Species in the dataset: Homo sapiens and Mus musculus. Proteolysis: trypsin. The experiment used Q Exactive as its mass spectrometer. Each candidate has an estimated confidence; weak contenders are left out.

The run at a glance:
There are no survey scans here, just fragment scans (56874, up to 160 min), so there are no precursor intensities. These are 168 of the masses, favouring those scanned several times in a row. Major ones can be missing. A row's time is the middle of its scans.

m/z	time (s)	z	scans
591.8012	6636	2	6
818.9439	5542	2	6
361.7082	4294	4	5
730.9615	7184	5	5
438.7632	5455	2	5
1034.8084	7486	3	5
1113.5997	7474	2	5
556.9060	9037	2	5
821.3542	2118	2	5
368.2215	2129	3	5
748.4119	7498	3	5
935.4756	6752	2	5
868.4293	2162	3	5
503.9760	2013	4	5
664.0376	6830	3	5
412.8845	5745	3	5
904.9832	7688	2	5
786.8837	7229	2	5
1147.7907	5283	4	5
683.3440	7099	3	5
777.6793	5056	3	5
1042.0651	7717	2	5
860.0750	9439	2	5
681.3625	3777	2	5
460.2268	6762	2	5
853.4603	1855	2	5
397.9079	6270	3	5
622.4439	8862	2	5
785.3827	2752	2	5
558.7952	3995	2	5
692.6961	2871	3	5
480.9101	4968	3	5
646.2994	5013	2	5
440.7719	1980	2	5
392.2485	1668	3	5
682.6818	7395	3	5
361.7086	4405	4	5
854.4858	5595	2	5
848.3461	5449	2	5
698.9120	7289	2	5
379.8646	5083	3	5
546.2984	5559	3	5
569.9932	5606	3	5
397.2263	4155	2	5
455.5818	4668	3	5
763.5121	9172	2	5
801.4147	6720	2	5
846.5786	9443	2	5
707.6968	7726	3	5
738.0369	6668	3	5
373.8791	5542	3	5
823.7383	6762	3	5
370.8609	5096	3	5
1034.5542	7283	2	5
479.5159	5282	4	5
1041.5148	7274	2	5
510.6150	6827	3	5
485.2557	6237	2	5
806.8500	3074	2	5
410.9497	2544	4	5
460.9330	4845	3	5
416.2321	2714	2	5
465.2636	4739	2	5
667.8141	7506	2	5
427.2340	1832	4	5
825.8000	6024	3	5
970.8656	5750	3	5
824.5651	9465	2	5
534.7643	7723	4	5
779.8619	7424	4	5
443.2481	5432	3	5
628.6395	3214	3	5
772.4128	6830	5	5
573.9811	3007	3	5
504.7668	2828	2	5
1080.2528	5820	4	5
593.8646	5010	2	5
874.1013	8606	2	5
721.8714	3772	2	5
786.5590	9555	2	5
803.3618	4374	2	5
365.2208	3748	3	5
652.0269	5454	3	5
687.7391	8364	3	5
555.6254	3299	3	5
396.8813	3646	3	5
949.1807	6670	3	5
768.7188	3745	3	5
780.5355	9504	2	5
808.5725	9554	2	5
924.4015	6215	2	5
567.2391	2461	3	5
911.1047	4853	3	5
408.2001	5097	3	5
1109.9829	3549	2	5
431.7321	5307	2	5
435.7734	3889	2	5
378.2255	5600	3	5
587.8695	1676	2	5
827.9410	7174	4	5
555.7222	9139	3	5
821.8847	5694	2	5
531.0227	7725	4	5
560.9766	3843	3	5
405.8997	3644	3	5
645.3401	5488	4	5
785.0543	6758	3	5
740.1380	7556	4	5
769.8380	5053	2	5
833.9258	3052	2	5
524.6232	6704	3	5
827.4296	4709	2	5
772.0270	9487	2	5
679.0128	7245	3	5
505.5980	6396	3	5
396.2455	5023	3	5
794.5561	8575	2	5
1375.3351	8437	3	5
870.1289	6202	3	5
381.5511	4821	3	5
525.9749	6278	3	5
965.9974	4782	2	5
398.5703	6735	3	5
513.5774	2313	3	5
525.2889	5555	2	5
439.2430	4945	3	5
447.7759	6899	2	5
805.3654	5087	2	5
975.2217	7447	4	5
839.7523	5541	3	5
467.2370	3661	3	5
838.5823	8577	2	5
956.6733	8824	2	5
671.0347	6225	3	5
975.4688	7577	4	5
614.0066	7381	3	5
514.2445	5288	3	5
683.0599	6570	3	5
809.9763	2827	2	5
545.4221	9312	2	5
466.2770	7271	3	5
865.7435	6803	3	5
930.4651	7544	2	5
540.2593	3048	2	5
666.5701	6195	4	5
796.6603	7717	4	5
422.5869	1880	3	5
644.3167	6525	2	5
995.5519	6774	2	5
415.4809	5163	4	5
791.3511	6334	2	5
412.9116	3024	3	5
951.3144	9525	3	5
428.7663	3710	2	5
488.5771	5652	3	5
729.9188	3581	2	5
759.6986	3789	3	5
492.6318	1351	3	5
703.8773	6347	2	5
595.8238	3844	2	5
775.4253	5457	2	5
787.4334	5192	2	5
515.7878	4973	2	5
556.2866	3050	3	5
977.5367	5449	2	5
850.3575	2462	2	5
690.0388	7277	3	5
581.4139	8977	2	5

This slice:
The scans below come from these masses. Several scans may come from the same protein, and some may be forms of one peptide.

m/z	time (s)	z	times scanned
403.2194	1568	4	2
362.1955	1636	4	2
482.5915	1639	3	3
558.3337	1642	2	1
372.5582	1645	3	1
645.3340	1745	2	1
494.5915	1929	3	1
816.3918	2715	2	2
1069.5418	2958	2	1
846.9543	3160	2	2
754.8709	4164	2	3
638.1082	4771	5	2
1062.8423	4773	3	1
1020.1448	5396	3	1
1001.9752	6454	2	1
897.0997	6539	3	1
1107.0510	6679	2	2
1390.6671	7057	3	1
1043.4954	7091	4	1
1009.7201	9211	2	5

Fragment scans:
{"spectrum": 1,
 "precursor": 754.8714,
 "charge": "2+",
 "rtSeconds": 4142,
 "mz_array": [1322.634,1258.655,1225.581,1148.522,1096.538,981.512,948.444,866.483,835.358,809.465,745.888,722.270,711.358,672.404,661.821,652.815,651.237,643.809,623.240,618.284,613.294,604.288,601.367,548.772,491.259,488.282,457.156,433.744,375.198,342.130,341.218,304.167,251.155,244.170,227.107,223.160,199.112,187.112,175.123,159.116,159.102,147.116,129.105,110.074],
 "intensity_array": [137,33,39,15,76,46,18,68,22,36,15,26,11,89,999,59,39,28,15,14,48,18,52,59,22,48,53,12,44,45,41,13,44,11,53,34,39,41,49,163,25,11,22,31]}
Candidate: SVPEDDGHALLAER
Probability correct: 99%
From: A-kinase anchor protein 12 (AKAP12, Q02952)
Peak assignments: 342.130 is int(PED) | 375.198 is y3 | 433.744 is y8++ | 457.156 is int(PEDD) | 488.282 is y4 | 491.259 is y9++ | 548.772 is y10++ | 601.367 is y5 | 604.288 is y11-H2O++ | 613.294 is y11++ | 651.237 is int(PEDDGH) | 652.815 is y12-H2O++ | 661.821 is y12++ | 672.404 is y6 | 711.358 is y13++ | 809.465 is y7 | 866.483 is y8 | 981.512 is y9 | 1096.538 is y10 | 1225.581 is y11 | 1322.634 is y12

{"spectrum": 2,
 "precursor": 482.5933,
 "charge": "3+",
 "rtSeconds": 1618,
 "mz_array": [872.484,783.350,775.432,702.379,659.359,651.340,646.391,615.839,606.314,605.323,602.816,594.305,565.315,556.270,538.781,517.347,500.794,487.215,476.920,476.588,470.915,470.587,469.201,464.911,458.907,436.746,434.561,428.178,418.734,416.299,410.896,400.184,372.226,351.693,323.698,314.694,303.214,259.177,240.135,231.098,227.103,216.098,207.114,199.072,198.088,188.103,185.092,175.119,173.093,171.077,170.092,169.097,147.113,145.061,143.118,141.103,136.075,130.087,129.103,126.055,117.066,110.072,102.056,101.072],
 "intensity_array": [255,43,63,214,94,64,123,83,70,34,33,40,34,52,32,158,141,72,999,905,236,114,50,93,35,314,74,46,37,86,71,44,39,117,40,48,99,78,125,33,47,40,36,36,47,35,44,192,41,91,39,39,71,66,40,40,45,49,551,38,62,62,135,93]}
Candidate: QSTEKPEETLKR
Probability correct: 99%
From: A-kinase anchor protein 12 (AKAP12, Q02952)
Peak assignments: 101.072 is a1 | 102.056 is imm. E | 175.119 is y1 | 188.103 is a2 | 198.088 is b2-H2O | 199.072 is b2-NH3 | 216.098 is b2 | 227.103 is int(PE) | 231.098 is int(TE) | 259.177 is y4++ | 303.214 is y2 | 314.694 is y5-H2O++ | 323.698 is y5++ | 410.896 is y10+++ | 416.299 is y3 | 428.178 is b4-H2O | 436.746 is y7++ | 476.588 is precursor-H2O+++ | 476.920 is precursor-NH3+++ | 500.794 is y8++ | 517.347 is y4 | 556.270 is b5-H2O | 565.315 is y9++ | 615.839 is y10++ | 646.391 is y5 | 659.359 is y11++ | 775.432 is y6 | 783.350 is b7-NH3 | 872.484 is y7

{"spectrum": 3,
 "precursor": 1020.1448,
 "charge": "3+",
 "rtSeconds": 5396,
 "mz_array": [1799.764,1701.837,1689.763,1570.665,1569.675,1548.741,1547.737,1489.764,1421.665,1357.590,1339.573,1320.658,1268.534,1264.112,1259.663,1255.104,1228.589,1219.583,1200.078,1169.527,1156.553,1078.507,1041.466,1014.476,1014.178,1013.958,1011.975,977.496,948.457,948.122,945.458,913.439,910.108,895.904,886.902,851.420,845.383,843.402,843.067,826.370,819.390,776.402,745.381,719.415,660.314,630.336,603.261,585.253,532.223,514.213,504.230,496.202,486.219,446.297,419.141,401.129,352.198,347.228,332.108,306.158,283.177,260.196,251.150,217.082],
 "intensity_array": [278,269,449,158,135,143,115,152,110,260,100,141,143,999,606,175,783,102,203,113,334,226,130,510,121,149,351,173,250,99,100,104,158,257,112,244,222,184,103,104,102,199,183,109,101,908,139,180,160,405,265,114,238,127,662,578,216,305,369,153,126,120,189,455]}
Candidate: SEDSIAGSGVEHSTPDTEPGKEESWVSIK
Probability correct: 99%
From: A-kinase anchor protein 12 (AKAP12, Q02952)
Peak assignments: 217.082 is b2 | 260.196 is y2 | 283.177 is int(PGK) | 332.108 is b3 | 347.228 is y3 | 401.129 is b4-H2O | 419.141 is b4 | 446.297 is y4 | 504.230 is a5 | 514.213 is b5-H2O | 532.223 is b5 | 585.253 is b12++ | 603.261 is b6 | 630.336 is y11++ | 719.415 is y6 | 745.381 is y13++ | 851.420 is y15++ | 945.458 is y17++ | 948.122 is y27+++ | 948.457 is y27+++ iso1 | 977.496 is y8 | 1014.476 is precursor-NH3+++ | 1041.466 is b21++ | 1078.507 is y19++ | 1156.553 is y21++ | 1200.078 is y22++ | 1219.583 is y23-H2O++ | 1228.589 is y23++ | 1255.104 is y24-H2O++ | 1259.663 is y11 | 1264.112 is y24++ | 1320.658 is y25++ | 1339.573 is b14-H2O | 1357.590 is b14 | 1421.665 is y27++ | 1489.764 is y13 | 1569.675 is b16 | 1570.665 is b16 iso1 | 1701.837 is y15 | 1799.764 is b18

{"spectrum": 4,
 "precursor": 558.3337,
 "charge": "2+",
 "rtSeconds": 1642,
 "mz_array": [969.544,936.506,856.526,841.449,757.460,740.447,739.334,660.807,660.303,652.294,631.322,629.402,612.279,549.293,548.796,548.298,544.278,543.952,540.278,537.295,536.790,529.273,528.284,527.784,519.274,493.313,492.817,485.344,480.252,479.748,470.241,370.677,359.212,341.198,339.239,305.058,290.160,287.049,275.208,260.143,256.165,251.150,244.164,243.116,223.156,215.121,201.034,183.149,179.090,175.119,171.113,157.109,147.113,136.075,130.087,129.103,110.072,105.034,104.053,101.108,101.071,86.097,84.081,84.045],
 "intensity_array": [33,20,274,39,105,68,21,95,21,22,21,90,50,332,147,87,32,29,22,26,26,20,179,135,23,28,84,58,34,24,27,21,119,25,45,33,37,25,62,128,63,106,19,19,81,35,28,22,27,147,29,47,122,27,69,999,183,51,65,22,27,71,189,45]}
Candidate: MKVQGSPLKK
Probability correct: 99%
From: A-kinase anchor protein 12 (AKAP12, Q02952)
Peak assignments: 84.045 is imm. Q-NH3 | 84.081 is imm. K-NH3 | 86.097 is imm. L/I | 101.071 is imm. Q | 101.108 is imm. K | 104.053 is imm. M | 129.103 is y1-H2O | 130.087 is y1-NH3 | 147.113 is y1 | 243.116 is b2-NH3 | 260.143 is b2 | 275.208 is y2 | 339.239 is int(PLK) | 341.198 is b3-H2O | 359.212 is b3 | 470.241 is b4-NH3 | 485.344 is y4 | 492.817 is y9++ | 629.402 is y6 | 631.322 is b6 | 757.460 is y7 | 841.449 is b8 | 856.526 is y8 | 969.544 is b9

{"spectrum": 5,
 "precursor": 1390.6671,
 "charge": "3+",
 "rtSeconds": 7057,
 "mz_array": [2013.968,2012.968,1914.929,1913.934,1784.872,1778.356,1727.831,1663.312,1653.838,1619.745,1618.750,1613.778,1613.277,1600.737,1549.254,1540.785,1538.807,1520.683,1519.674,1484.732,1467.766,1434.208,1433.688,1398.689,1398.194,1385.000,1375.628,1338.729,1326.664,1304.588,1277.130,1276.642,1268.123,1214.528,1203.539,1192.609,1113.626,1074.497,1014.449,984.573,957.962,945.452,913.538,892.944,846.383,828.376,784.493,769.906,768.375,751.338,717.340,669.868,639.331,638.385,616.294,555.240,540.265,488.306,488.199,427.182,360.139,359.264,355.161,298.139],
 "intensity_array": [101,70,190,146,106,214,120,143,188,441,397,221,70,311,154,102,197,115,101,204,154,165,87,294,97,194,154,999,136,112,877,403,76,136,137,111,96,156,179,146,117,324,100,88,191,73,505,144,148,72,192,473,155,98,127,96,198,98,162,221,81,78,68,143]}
Candidate: TEEQKTEVEETAGSVPAEELVEMDAEPQEAEPAKELVK
Probability correct: 99%
From: A-kinase anchor protein 12 (AKAP12, Q02952)
Peak assignments: 298.139 is int(PAE) | 355.161 is int(EPQ) | 359.264 is y3 | 360.139 is b3 | 427.182 is int(PAEE) | 488.199 is b4 | 488.306 is y4 | 540.265 is int(PAEEL) | 555.240 is int(PQEAE) | 616.294 is b5 | 638.385 is int(PAKELV) | 639.331 is int(PAEELV) | 669.868 is y12++ | 717.340 is b6 | 751.338 is b14-H2O++ | 769.906 is y14++ | 784.493 is y7 | 828.376 is b7-H2O | 846.383 is b7 | 892.944 is y16++ | 913.538 is y8 | 945.452 is b8 | 984.573 is y9 | 1014.449 is b19-NH3++ | 1074.497 is b9 | 1113.626 is y10 | 1203.539 is b10 | 1268.123 is y23-NH3++ | 1276.642 is y23++ | 1304.588 is b11 | 1338.729 is y12 | 1375.628 is b12 | 1385.000 is precursor-NH3+++ | 1398.194 is y26++ | 1398.689 is y26++ iso1 | 1433.688 is y27++ | 1467.766 is y13 | 1519.674 is b14 | 1520.683 is b28-NH3++ | 1538.807 is y14 | 1600.737 is b15-H2O | 1613.277 is y30++ | 1613.778 is y30++ iso1 | 1618.750 is b15 | 1619.745 is b15 iso1 | 1653.838 is y15 | 1784.872 is y16 | 1913.934 is y17 | 1914.929 is y17 iso1 | 2012.968 is y18 | 2013.968 is y18 iso1

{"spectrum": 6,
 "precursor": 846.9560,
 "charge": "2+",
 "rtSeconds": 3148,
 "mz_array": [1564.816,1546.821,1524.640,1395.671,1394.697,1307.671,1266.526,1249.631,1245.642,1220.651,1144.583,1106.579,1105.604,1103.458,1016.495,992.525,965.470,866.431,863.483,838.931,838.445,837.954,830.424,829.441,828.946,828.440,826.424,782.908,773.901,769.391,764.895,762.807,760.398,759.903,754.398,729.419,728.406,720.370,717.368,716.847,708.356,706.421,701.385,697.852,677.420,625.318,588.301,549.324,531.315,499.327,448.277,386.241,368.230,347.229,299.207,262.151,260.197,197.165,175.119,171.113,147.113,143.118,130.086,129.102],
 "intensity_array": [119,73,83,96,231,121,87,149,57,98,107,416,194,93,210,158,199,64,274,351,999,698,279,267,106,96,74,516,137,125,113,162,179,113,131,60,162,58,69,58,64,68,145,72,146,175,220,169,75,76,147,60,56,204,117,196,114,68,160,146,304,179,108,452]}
Candidate: KGLSSDLEGEKTTSLK
Probability correct: 99%
From: A-kinase anchor protein 12 (AKAP12, Q02952)
Peak assignments: 129.102 is y1-H2O | 130.086 is y1-NH3 | 143.118 is int(GL-CO) | 147.113 is y1 | 171.113 is int(GL) | 260.197 is y2 | 299.207 is b3 | 347.229 is y3 | 368.230 is b4-H2O | 386.241 is b4 | 448.277 is y4 | 531.315 is y5-H2O | 549.324 is y5 | 588.301 is b6 | 677.420 is y6 | 697.852 is y13++ | 701.385 is b7 | 708.356 is b14-H2O++ | 717.368 is b14++ | 754.398 is y14++ | 764.895 is b15-H2O++ | 773.901 is b15++ | 782.908 is y15++ | 830.424 is b8 | 837.954 is precursor-H2O++ | 838.445 is precursor-NH3++ | 863.483 is y8 | 992.525 is y9 | 1016.495 is b10 | 1105.604 is y10 | 1144.583 is b11 | 1220.651 is y11 | 1245.642 is b12 | 1307.671 is y12 | 1394.697 is y13 | 1564.816 is y15

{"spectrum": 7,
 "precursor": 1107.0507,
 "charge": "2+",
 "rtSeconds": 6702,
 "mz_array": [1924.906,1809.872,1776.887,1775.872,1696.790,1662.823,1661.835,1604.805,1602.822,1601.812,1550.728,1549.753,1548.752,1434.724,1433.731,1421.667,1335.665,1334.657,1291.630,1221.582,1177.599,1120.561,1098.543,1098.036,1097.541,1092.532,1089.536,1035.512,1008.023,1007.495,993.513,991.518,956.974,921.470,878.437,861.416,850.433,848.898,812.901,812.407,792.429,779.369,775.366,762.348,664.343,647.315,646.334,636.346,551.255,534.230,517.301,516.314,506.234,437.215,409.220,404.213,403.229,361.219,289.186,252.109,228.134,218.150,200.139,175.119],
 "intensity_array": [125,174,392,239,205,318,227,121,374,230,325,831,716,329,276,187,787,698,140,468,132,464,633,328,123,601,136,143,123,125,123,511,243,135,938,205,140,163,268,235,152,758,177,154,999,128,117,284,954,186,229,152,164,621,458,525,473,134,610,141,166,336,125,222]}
Candidate: LGEHNIN[Deamidated]VLEGNEQFVNSAK
Probability correct: 98%
From: Trypsin-4 (Try4, Q9R0T7, Mus musculus) (or a close relative)
Peak assignments: 200.139 is y2-H2O | 218.150 is y2 | 228.134 is int(NI) | 252.109 is int(HN) | 409.220 is a4 | 437.215 is b4 | 534.230 is b5-NH3 | 551.255 is b5 | 636.346 is a6 | 646.334 is b6-H2O | 647.315 is b6-NH3 | 664.343 is b6 | 762.348 is b7-NH3 | 775.366 is y14++ | 779.369 is b7 | 861.416 is b8-NH3 | 878.437 is b8 | 991.518 is b9 | 1098.036 is precursor-H2O++ | 1098.543 is precursor-NH3++ | 1120.561 is b10 | 1177.599 is b11 | 1291.630 is b12 | 1335.665 is y12 | 1434.724 is y13 | 1548.752 is b14 | 1549.753 is y14 | 1662.823 is y15 | 1776.887 is y16

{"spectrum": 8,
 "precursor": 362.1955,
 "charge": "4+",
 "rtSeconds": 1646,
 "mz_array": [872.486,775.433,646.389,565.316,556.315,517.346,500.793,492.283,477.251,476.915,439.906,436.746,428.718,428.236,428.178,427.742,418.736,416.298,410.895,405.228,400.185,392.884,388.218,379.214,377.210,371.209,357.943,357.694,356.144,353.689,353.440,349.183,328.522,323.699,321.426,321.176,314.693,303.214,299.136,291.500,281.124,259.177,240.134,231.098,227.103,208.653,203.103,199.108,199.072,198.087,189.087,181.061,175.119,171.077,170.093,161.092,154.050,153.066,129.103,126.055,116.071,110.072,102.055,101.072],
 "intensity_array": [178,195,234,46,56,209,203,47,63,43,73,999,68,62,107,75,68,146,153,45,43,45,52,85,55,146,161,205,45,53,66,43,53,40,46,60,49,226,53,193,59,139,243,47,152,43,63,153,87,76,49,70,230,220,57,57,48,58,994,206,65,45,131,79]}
The same neutral mass as scan 2, at another charge and at about the same time. The peaks in common include scan 2's y5, y5++, y6, y7, y7++, y8++, y9++ and y10+++.
Candidate: QSTEKPEETLKR
Probability correct: 99%
From: A-kinase anchor protein 12 (AKAP12, Q02952)
Peak assignments: 101.072 is a1 | 102.055 is imm. E | 161.092 is int(ST-CO) | 171.077 is int(ST-H2O) | 175.119 is y1 | 189.087 is int(ST) | 198.087 is b2-H2O | 199.072 is b2-NH3 | 199.108 is int(PE-CO) | 203.103 is int(TE-CO) | 208.653 is y3++ | 227.103 is int(PE) | 231.098 is int(TE) | 259.177 is y4++ | 291.500 is y7+++ | 299.136 is b3-H2O | 303.214 is y2 | 314.693 is y5-H2O++ | 323.699 is y5++ | 356.144 is int(PEE) | 357.694 is precursor-H2O++++ | 357.943 is precursor-NH3++++ | 377.210 is y9+++ | 379.214 is y6-H2O++ | 388.218 is y6++ | 410.895 is y10+++ | 416.298 is y3 | 427.742 is y7-H2O++ | 428.178 is b4-H2O | 428.236 is y7-NH3++ | 436.746 is y7++ | 439.906 is y11+++ | 492.283 is y8-NH3++ | 500.793 is y8++ | 517.346 is y4 | 556.315 is y9-H2O++ | 565.316 is y9++ | 646.389 is y5 | 775.433 is y6 | 872.486 is y7

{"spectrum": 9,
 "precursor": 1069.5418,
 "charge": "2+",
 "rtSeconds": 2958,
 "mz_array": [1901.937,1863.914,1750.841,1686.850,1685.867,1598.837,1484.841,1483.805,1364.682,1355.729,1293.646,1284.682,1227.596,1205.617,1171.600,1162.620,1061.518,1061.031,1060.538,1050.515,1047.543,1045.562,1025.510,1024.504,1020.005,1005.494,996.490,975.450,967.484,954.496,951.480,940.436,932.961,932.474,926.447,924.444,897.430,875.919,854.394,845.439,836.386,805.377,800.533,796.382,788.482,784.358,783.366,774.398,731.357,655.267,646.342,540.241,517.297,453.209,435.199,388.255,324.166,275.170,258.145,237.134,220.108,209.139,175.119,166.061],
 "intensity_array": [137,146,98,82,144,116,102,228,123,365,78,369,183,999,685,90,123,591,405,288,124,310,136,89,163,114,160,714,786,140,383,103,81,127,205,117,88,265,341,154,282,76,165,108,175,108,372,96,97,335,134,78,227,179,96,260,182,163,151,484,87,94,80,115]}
Candidate: VHSESDKAITPQAQEELQK
Probability correct: 99%
From: A-kinase anchor protein 12 (AKAP12, Q02952)
Peak assignments: 209.139 is a2 | 237.134 is b2 | 258.145 is y2-NH3 | 275.170 is y2 | 324.166 is b3 | 388.255 is y3 | 435.199 is b4-H2O | 453.209 is b4 | 517.297 is y4 | 540.241 is b5 | 646.342 is y5 | 655.267 is b6 | 774.398 is y6 | 783.366 is b7 | 836.386 is b8-H2O | 845.439 is y7 | 854.394 is b8 | 875.919 is b16++ | 951.480 is y17++ | 967.484 is b9 | 996.490 is b18++ | 1020.005 is y18++ | 1050.515 is b10-H2O | 1060.538 is precursor-H2O++ | 1061.031 is precursor-NH3++ | 1171.600 is y10 | 1284.682 is y11 | 1293.646 is b12 | 1355.729 is y12 | 1364.682 is b13 | 1483.805 is y13 | 1598.837 is y14 | 1685.867 is y15 | 1750.841 is b16 | 1863.914 is b17 | 1901.937 is y17

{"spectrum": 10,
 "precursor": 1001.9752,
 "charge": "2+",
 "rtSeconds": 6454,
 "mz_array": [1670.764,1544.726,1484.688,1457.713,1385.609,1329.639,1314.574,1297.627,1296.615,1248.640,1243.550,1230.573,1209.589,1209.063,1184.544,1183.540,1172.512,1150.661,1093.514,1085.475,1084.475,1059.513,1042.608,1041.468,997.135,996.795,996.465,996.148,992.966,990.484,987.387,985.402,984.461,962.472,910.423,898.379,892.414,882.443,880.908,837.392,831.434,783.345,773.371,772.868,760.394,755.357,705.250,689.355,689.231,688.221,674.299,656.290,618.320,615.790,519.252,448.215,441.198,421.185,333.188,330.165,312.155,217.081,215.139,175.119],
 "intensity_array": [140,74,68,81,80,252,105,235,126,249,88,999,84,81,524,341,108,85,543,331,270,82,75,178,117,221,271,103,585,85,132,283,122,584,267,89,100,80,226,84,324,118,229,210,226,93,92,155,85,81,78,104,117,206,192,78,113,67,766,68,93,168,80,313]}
Candidate: ELSESQVHMMAAAVADGTR
Probability correct: 90%
From: A-kinase anchor protein 12 (AKAP12, Q02952)
Peak assignments: 175.119 is y1 | 215.139 is a2 | 312.155 is b3-H2O | 330.165 is b3 | 333.188 is y3 | 441.198 is b4-H2O | 448.215 is y4 | 519.252 is y5 | 615.790 is y12++ | 618.320 is y6 | 656.290 is b6-H2O | 674.299 is b6 | 689.355 is y7 | 755.357 is b7-H2O | 760.394 is y8 | 772.868 is y15++ | 773.371 is b7 | 831.434 is y9 | 837.392 is y16++ | 880.908 is y17++ | 892.414 is b8-H2O | 910.423 is b8 | 962.472 is y10 | 992.966 is precursor-H2O++ | 1041.468 is b9 | 1093.514 is y11 | 1172.512 is b10 | 1230.573 is y12 | 1243.550 is b11 | 1314.574 is b12 | 1329.639 is y13 | 1385.609 is b13 | 1484.688 is b14 | 1544.726 is y15 | 1670.764 is b16
Another precursor seems to contribute: TDMDNQIVVSDYAQMDR (2+), giving 217.081 is b2 | 421.185 is y3 | 705.250 is b6 | 783.345 is y6 | 985.402 is y8 | 1084.475 is y9 | 1183.540 is y10

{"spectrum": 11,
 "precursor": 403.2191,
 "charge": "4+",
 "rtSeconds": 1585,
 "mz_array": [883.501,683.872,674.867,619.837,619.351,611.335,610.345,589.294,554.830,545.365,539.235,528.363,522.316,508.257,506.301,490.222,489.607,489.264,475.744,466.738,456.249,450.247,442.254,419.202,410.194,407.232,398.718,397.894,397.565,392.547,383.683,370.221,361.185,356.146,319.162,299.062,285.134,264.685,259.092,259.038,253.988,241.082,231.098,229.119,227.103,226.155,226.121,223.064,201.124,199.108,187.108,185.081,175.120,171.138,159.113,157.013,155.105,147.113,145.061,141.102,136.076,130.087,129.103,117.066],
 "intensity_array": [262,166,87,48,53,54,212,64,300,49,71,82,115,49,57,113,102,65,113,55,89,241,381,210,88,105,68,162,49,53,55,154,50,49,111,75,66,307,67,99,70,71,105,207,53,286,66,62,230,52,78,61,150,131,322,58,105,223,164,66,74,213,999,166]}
Candidate: GSVEEPKPEEPKRK
Probability correct: 99%
From: A-kinase anchor protein 12 (AKAP12, Q02952)
Peak assignments: 117.066 is a2 | 129.103 is y1-H2O | 130.087 is y1-NH3 | 145.061 is b2 | 147.113 is y1 | 226.121 is b3-H2O | 264.685 is y4++ | 356.146 is int(EEP) | 370.221 is y9+++ | 398.718 is precursor-H2O++++ | 442.254 is y7++ | 456.249 is y11+++ | 506.301 is y8++ | 528.363 is y4 | 554.830 is y9++ | 610.345 is y10-H2O++ | 619.351 is y10++ | 674.867 is y11-H2O++ | 683.872 is y11++ | 883.501 is y7

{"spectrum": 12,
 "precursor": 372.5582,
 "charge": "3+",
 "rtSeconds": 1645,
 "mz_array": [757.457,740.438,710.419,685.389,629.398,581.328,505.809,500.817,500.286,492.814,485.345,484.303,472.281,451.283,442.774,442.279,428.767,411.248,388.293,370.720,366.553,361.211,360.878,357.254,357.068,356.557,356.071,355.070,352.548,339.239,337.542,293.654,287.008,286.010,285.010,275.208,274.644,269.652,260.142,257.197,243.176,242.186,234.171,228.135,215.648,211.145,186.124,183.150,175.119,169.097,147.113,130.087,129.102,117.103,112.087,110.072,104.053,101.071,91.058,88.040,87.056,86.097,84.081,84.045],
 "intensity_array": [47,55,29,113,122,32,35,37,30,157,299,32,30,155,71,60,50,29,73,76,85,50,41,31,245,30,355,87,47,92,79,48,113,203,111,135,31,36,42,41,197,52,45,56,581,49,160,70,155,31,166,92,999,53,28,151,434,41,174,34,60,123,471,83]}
Same neutral mass as scan 4, at another charge and at about the same time. The peaks in common include scan 4's b2, y1, y2, y4, y6, y7 and y9++.
Candidate: MKVQGSPLKK
Probability correct: 99%
From: A-kinase anchor protein 12 (AKAP12, Q02952)
Peak assignments: 84.045 is imm. Q-NH3 | 84.081 is imm. K-NH3 | 86.097 is imm. L/I | 101.071 is imm. Q | 104.053 is imm. M | 129.102 is y1-H2O | 130.087 is y1-NH3 | 147.113 is y1 | 243.176 is y4++ | 257.197 is y2-H2O | 260.142 is b2 | 275.208 is y2 | 339.239 is int(PLK) | 366.553 is precursor-H2O+++ | 370.720 is y7-NH3++ | 388.293 is y3 | 428.767 is y8++ | 484.303 is y9-NH3++ | 485.345 is y4 | 492.814 is y9++ | 629.398 is y6 | 757.457 is y7

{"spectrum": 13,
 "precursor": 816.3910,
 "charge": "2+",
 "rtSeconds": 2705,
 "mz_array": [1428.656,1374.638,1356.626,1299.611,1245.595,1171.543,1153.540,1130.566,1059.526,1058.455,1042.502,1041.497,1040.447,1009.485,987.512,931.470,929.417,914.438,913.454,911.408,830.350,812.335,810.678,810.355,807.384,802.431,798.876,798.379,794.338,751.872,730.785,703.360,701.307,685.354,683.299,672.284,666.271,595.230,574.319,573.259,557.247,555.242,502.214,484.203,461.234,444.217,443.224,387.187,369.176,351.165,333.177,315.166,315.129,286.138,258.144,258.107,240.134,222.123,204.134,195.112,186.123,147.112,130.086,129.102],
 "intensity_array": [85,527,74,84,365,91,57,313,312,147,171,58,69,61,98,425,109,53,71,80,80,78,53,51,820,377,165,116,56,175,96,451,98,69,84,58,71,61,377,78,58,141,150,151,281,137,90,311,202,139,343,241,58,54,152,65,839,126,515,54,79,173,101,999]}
Candidate: EKEDAQEVELQEGK
Probability correct: 99%
From: A-kinase anchor protein 12 (AKAP12, Q02952)
Peak assignments: 129.102 is y1-H2O | 130.086 is y1-NH3 | 147.112 is y1 | 186.123 is y2-H2O | 204.134 is y2 | 240.134 is b2-H2O | 258.107 is int(QE) | 258.144 is b2 | 315.129 is int(DAQ) | 315.166 is y3-H2O | 333.177 is y3 | 369.176 is b3-H2O | 387.187 is b3 | 443.224 is y4-H2O | 461.234 is y4 | 484.203 is b4-H2O | 502.214 is b4 | 555.242 is b5-H2O | 574.319 is y5 | 683.299 is b6-H2O | 685.354 is y6-H2O | 701.307 is b6 | 703.360 is y6 | 751.872 is y13++ | 802.431 is y7 | 807.384 is precursor-H2O++ | 812.335 is b7-H2O | 830.350 is b7 | 911.408 is b8-H2O | 913.454 is y8-H2O | 914.438 is y8-NH3 | 929.417 is b8 | 931.470 is y8 | 1040.447 is b9-H2O | 1042.502 is y9-NH3 | 1058.455 is b9 | 1059.526 is y9 | 1130.566 is y10 | 1153.540 is b10-H2O | 1171.543 is b10 | 1245.595 is y11 | 1299.611 is b11 | 1356.626 is y12-H2O | 1374.638 is y12 | 1428.656 is b12

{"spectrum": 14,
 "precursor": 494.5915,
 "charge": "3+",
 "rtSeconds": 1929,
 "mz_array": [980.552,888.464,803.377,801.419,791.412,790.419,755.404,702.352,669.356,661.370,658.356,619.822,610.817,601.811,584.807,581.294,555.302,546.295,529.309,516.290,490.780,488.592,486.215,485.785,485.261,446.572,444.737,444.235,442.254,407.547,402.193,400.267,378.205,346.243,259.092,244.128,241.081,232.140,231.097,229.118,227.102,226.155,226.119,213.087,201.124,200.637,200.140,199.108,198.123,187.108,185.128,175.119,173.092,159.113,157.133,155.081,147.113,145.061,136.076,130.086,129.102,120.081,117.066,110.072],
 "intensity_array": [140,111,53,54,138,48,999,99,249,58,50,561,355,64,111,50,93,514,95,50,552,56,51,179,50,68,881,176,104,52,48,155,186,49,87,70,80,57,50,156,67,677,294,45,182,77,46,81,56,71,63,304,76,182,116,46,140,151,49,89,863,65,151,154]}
Relative to scan 11, this peptide measures about 128.09 Da lighter. Shared peaks include that scan's b2. Shifted by that mass, divided by the ion's charge: scan 11's y4 to 400.267 (y3 here), y4++ to 200.637 (y3++ here), y7 to 755.404 (y6 here), y7++ to 378.205 (y6++ here), y8++ to 442.254 (y7++ here).
Candidate: GSVEEPKPEEPKR
Probability correct: 99%
From: A-kinase anchor protein 12 (AKAP12, Q02952)
Peak assignments: 117.066 is a2 | 145.061 is b2 | 159.113 is int(SV-CO) | 175.119 is y1 | 187.108 is int(SV) | 199.108 is int(EP-CO) | 200.637 is y3++ | 201.124 is int(VE-CO) | 226.119 is b3-H2O | 226.155 is int(PK) | 227.102 is int(EP) | 229.118 is int(VE) | 231.097 is int(EE-CO) | 241.081 is int(EE-H2O) | 244.128 is b3 | 259.092 is int(EE) | 378.205 is y6++ | 400.267 is y3 | 442.254 is y7++ | 446.572 is y11+++ | 488.592 is precursor-H2O+++ | 490.780 is y8++ | 529.309 is y4 | 546.295 is y9-H2O++ | 555.302 is y9++ | 581.294 is int(PKPEE) | 610.817 is y10-H2O++ | 619.822 is y10++ | 658.356 is y5 | 669.356 is y11++ | 755.404 is y6 | 980.552 is y8

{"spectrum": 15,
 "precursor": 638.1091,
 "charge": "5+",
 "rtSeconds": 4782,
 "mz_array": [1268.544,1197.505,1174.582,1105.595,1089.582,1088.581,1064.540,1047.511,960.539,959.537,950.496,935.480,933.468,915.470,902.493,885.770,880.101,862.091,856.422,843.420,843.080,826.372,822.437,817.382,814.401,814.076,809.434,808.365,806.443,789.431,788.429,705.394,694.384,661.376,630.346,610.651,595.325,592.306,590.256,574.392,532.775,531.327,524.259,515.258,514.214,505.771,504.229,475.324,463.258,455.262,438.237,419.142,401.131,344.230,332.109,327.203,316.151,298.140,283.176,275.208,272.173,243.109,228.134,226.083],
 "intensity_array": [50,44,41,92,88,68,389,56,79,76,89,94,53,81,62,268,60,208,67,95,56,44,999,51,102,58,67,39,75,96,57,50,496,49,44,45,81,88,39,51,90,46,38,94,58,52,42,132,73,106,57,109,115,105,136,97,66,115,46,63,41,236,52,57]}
Relative to scan 3, the neutral mass is about 128.10 Da heavier. The peaks in common include that scan's b3 and b4. Moved by the same mass, divided by the ion's charge: that scan's y3 to 475.324 (y4 here), y4 to 574.392 (y5 here), y8 to 1105.595 (y9 here), y11++ to 694.384 (y12++ here), y13++ to 809.434 (y14++ here).
Candidate: SEDSIAGSGVEHSTPDTEPGKEESWVSIKK
Probability correct: 90%
From: A-kinase anchor protein 12 (AKAP12, Q02952)
Peak assignments: 275.208 is y2 | 283.176 is y7+++ | 298.140 is int(DSI-H2O) | 316.151 is int(DSI) | 332.109 is b3 | 401.131 is b4-H2O | 419.142 is b4 | 463.258 is y12+++ | 475.324 is y4 | 514.214 is b5-H2O | 574.392 is y5 | 610.651 is y16+++ | 694.384 is y12++ | 809.434 is y14++ | 814.076 is y22+++ | 843.080 is y23+++ | 843.420 is y23+++ iso1 | 862.091 is y24+++ | 885.770 is y25+++ | 915.470 is y16++ | 1105.595 is y9
Another precursor seems to contribute: IVNQPSSLFGSK (2+), giving 327.203 is b3 | 438.237 is y4 | 455.262 is b4 | 822.437 is y8 | 950.496 is y9 | 1064.540 is y10

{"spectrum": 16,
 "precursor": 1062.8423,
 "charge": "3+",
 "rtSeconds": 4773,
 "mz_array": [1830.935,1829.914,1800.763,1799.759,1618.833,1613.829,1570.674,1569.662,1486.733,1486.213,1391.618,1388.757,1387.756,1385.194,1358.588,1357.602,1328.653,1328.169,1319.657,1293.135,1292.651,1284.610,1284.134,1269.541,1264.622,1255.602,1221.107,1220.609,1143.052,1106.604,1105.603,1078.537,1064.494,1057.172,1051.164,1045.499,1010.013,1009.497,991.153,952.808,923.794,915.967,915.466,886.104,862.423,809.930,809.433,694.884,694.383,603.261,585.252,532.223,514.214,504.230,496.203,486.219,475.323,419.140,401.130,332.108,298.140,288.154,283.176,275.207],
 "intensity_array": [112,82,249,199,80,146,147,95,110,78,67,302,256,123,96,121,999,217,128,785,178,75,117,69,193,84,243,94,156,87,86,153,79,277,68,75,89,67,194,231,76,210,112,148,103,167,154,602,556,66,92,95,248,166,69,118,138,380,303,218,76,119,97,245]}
Same neutral mass as scan 15, in a different charge state and at about the same time. The peaks in common include scan 15's b3, b4, y2, y4, y9, y12++, y14++ and y16++.
Candidate: SEDSIAGSGVEHSTPDTEPGKEESWVSIKK
Probability correct: 90%
From: A-kinase anchor protein 12 (AKAP12, Q02952)
Peak assignments: 275.207 is y2 | 283.176 is int(PGK) | 332.108 is b3 | 401.130 is b4-H2O | 419.140 is b4 | 475.323 is y4 | 504.230 is a5 | 514.214 is b5-H2O | 532.223 is b5 | 585.252 is b12++ | 603.261 is b6 | 694.383 is y12++ | 694.884 is y12++ iso1 | 809.433 is y14++ | 809.930 is y14++ iso1 | 915.466 is y16++ | 915.967 is y16++ iso1 | 1009.497 is y18++ | 1057.172 is precursor-NH3+++ | 1105.603 is y9 | 1106.604 is y9 iso1 | 1220.609 is y22++ | 1221.107 is y22++ iso1 | 1255.602 is y23-NH3++ | 1284.134 is y24-NH3++ | 1357.602 is b14 | 1387.756 is y12 | 1388.757 is y12 iso1 | 1391.618 is b27-NH3++ | 1569.662 is b16 | 1570.674 is b16 iso1 | 1799.759 is b18 | 1800.763 is b18 iso1 | 1829.914 is y16

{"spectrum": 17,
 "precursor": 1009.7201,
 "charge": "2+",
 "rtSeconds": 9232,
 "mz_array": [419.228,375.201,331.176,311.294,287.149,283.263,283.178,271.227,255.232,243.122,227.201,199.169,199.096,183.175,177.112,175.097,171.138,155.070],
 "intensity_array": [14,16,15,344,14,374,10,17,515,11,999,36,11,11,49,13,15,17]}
Candidate: no reliable match

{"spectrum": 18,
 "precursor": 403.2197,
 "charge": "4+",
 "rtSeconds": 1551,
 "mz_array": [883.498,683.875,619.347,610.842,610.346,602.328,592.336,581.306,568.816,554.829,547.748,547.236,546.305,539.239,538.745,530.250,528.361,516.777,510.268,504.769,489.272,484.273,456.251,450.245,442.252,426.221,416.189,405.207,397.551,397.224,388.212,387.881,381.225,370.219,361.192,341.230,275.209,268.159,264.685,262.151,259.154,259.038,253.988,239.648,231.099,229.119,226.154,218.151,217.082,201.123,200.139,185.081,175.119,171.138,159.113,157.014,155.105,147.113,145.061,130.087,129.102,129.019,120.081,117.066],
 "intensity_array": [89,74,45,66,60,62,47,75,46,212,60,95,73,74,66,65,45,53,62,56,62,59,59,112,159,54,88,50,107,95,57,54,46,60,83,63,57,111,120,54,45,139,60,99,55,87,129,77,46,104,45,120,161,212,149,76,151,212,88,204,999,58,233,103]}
The same precursor as scan 11. Shared peaks include scan 11's y4++, y7, y7++, y9++, y9+++, y10++, y11++ and y11+++.
Candidate: GSVEEPKPEEPKRK
Probability correct: 98%
From: A-kinase anchor protein 12 (AKAP12, Q02952)
Peak assignments: 117.066 is a2 | 129.102 is y1-H2O | 130.087 is y1-NH3 | 145.061 is b2 | 147.113 is y1 | 264.685 is y4++ | 370.219 is y9+++ | 442.252 is y7++ | 456.251 is y11+++ | 489.272 is y12+++ | 528.361 is y4 | 554.829 is y9++ | 610.346 is y10-H2O++ | 610.842 is y10-NH3++ | 619.347 is y10++ | 683.875 is y11++ | 883.498 is y7

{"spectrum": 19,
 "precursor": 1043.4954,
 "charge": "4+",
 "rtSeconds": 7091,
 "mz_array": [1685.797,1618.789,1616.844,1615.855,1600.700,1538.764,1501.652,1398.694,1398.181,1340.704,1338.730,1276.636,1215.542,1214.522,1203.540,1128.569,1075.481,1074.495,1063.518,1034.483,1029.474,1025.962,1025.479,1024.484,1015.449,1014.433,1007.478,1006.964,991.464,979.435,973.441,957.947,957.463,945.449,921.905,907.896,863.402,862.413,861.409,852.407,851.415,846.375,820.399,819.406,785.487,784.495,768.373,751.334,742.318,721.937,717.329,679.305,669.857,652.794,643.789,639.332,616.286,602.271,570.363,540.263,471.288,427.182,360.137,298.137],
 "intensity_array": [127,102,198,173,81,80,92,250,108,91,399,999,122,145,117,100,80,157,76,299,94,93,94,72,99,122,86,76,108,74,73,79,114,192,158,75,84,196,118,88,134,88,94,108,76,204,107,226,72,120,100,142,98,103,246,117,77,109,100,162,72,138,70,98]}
Candidate: TEEQKTEVEETAGSVPAEELVEMDAEPQEAEPAKELVK selected as M+1
Probability correct: 85%
From: A-kinase anchor protein 12 (AKAP12, Q02952)
Peak assignments: 298.137 is int(PAE) | 360.137 is b3 | 427.182 is int(PAEE) | 471.288 is y4-NH3 | 540.263 is int(PAEEL) | 602.271 is b10++ | 616.286 is b5 | 639.332 is int(PAEELV) | 643.789 is b11-H2O++ | 652.794 is b11++ | 669.857 is y12++ | 679.305 is b12-H2O++ | 717.329 is b6 | 751.334 is b14-H2O++ | 784.495 is y7 | 846.375 is b7 | 851.415 is y23+++ | 945.449 is b8 | 957.463 is y17++ | 1014.433 is b19-NH3++ | 1063.518 is y19++ | 1074.495 is b9 | 1203.540 is b10 | 1276.636 is y23++ | 1338.730 is y12 | 1398.181 is y26++ | 1398.694 is y26++ iso1 | 1501.652 is b14-H2O

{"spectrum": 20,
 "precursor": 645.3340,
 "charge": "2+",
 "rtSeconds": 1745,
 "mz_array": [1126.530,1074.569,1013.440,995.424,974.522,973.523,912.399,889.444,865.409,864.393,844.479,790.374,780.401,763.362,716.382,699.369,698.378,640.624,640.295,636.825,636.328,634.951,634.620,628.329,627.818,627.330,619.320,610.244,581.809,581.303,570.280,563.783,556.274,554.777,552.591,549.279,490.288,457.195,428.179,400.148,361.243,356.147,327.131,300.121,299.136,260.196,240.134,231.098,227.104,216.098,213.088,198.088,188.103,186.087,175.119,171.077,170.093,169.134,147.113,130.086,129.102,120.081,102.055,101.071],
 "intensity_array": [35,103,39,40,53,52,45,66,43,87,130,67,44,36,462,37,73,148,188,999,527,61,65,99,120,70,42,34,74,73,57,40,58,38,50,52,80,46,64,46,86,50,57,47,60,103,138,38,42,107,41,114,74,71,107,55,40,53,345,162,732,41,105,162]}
Compared with scan 8, this peptide measures about 156.10 Da lighter. Moved by the same mass: scan 8's y2 to 147.113 (y1 here), y3 to 260.196 (y2 here), y4 to 361.243 (y3 here), y5 to 490.288 (y4 here), y7 to 716.382 (y6 here).
Candidate: QSTEKPEETLK
Probability correct: 99%
From: A-kinase anchor protein 12 (AKAP12, Q02952)
Peak assignments: 101.071 is a1 | 102.055 is imm. E | 129.102 is y1-H2O | 130.086 is y1-NH3 | 147.113 is y1 | 188.103 is a2 | 198.088 is b2-H2O | 213.088 is int(TE-H2O) | 216.098 is b2 | 227.104 is int(PE) | 231.098 is int(TE) | 260.196 is y2 | 299.136 is b3-H2O | 300.121 is b3-NH3 | 356.147 is int(PEE) | 361.243 is y3 | 428.179 is b4-H2O | 457.195 is int(PEET) | 490.288 is y4 | 556.274 is b5-H2O | 570.280 is int(PEETL) | 581.303 is y10++ | 581.809 is y10++ iso1 | 636.328 is precursor-H2O++ | 636.825 is precursor-NH3++ | 698.378 is y6-H2O | 716.382 is y6 | 844.479 is y7 | 912.399 is b8-NH3 | 973.523 is y8 | 974.522 is y8 iso1 | 1013.440 is b9-NH3 | 1074.569 is y9 | 1126.530 is b10-NH3

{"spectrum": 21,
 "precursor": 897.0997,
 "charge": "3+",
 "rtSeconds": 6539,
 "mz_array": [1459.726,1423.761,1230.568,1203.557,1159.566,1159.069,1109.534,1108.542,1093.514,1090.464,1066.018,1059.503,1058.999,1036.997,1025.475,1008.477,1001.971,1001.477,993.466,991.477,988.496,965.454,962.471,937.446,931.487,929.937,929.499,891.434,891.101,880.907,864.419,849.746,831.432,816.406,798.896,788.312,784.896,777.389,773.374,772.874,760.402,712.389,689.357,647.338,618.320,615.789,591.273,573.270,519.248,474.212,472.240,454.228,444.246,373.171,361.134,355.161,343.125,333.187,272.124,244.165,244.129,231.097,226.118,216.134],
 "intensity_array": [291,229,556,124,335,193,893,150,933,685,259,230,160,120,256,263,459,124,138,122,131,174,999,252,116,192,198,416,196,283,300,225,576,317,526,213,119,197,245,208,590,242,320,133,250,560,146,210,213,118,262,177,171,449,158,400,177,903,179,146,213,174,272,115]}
Compared with scan 10, this peptide measures about 686.34 Da heavier. Shared peaks include scan 10's y8, y9, y10, y11, y12, y12++, y15++ and y17++. Moved by the same mass: scan 10's b7 to 1459.726 (b14 here).
Candidate: AATEVSKELSESQVHMMAAAVADGTR
Probability correct: 99%
From: A-kinase anchor protein 12 (AKAP12, Q02952)
Peak assignments: 216.134 is a3 | 226.118 is b3-H2O | 231.097 is int(TE) | 244.129 is b3 | 333.187 is y3 | 355.161 is b4-H2O | 373.171 is b4 | 444.246 is a5 | 454.228 is b5-H2O | 472.240 is b5 | 519.248 is y5 | 615.789 is y12++ | 618.320 is y6 | 689.357 is y7 | 760.402 is y8 | 772.874 is y15++ | 773.374 is y15++ iso1 | 798.896 is b15++ | 816.406 is b8 | 831.432 is y9 | 849.746 is y24+++ | 864.419 is b16++ | 880.907 is y17++ | 891.101 is precursor-H2O+++ | 891.434 is precursor-NH3+++ | 929.499 is b9 | 929.937 is b17++ | 937.446 is y18++ | 962.471 is y10 | 965.454 is b18++ | 993.466 is y19-NH3++ | 1001.971 is y19++ | 1066.018 is y20++ | 1093.514 is y11 | 1109.534 is y21++ | 1159.069 is y22++ | 1159.566 is y22++ iso1 | 1230.568 is y12 | 1459.726 is b14

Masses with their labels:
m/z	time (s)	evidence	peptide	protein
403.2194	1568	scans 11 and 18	GSVEEPKPEEPKRK	AKAP12
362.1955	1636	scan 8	QSTEKPEETLKR	AKAP12
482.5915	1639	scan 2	QSTEKPEETLKR	AKAP12
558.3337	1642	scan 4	MKVQGSPLKK	AKAP12
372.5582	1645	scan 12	MKVQGSPLKK	AKAP12
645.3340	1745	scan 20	QSTEKPEETLK	AKAP12
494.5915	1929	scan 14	GSVEEPKPEEPKR	AKAP12
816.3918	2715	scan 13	EKEDAQEVELQEGK	AKAP12
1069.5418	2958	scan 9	VHSESDKAITPQAQEELQK	AKAP12
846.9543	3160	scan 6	KGLSSDLEGEKTTSLK	AKAP12
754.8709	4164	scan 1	SVPEDDGHALLAER	AKAP12
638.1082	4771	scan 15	SEDSIAGSGVEHSTPDTEPGKEESWVSIKK	AKAP12
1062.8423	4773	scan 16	SEDSIAGSGVEHSTPDTEPGKEESWVSIKK	AKAP12
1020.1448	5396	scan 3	SEDSIAGSGVEHSTPDTEPGKEESWVSIK	AKAP12
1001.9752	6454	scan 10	ELSESQVHMMAAAVADGTR	AKAP12
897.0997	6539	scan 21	AATEVSKELSESQVHMMAAAVADGTR	AKAP12
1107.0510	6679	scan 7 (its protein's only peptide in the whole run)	LGEHNIN[Deamidated]VLEGNEQFVNSAK	Try4 (or a close relative) (rests on one peptide)
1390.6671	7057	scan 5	TEEQKTEVEETAGSVPAEELVEMDAEPQEAEPAKELVK	AKAP12
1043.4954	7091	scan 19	TEEQKTEVEETAGSVPAEELVEMDAEPQEAEPAKELVK selected as M+1	AKAP12
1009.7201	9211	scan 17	not assigned	-

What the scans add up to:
- Scans 1, 2, 3, 4, 5, 6, 8, 9, 10, 11, 12, 13, 14, 15, 16, 18, 19, 20 and 21: 14 peptides of A-kinase anchor protein 12 (AKAP12, Q02952). These scans cover residues 234-245, 428-465, 509-518, 659-672, 780-809, 876-901, 1494-1509, 1674-1687 and 1737-1769 of its 1782 residues.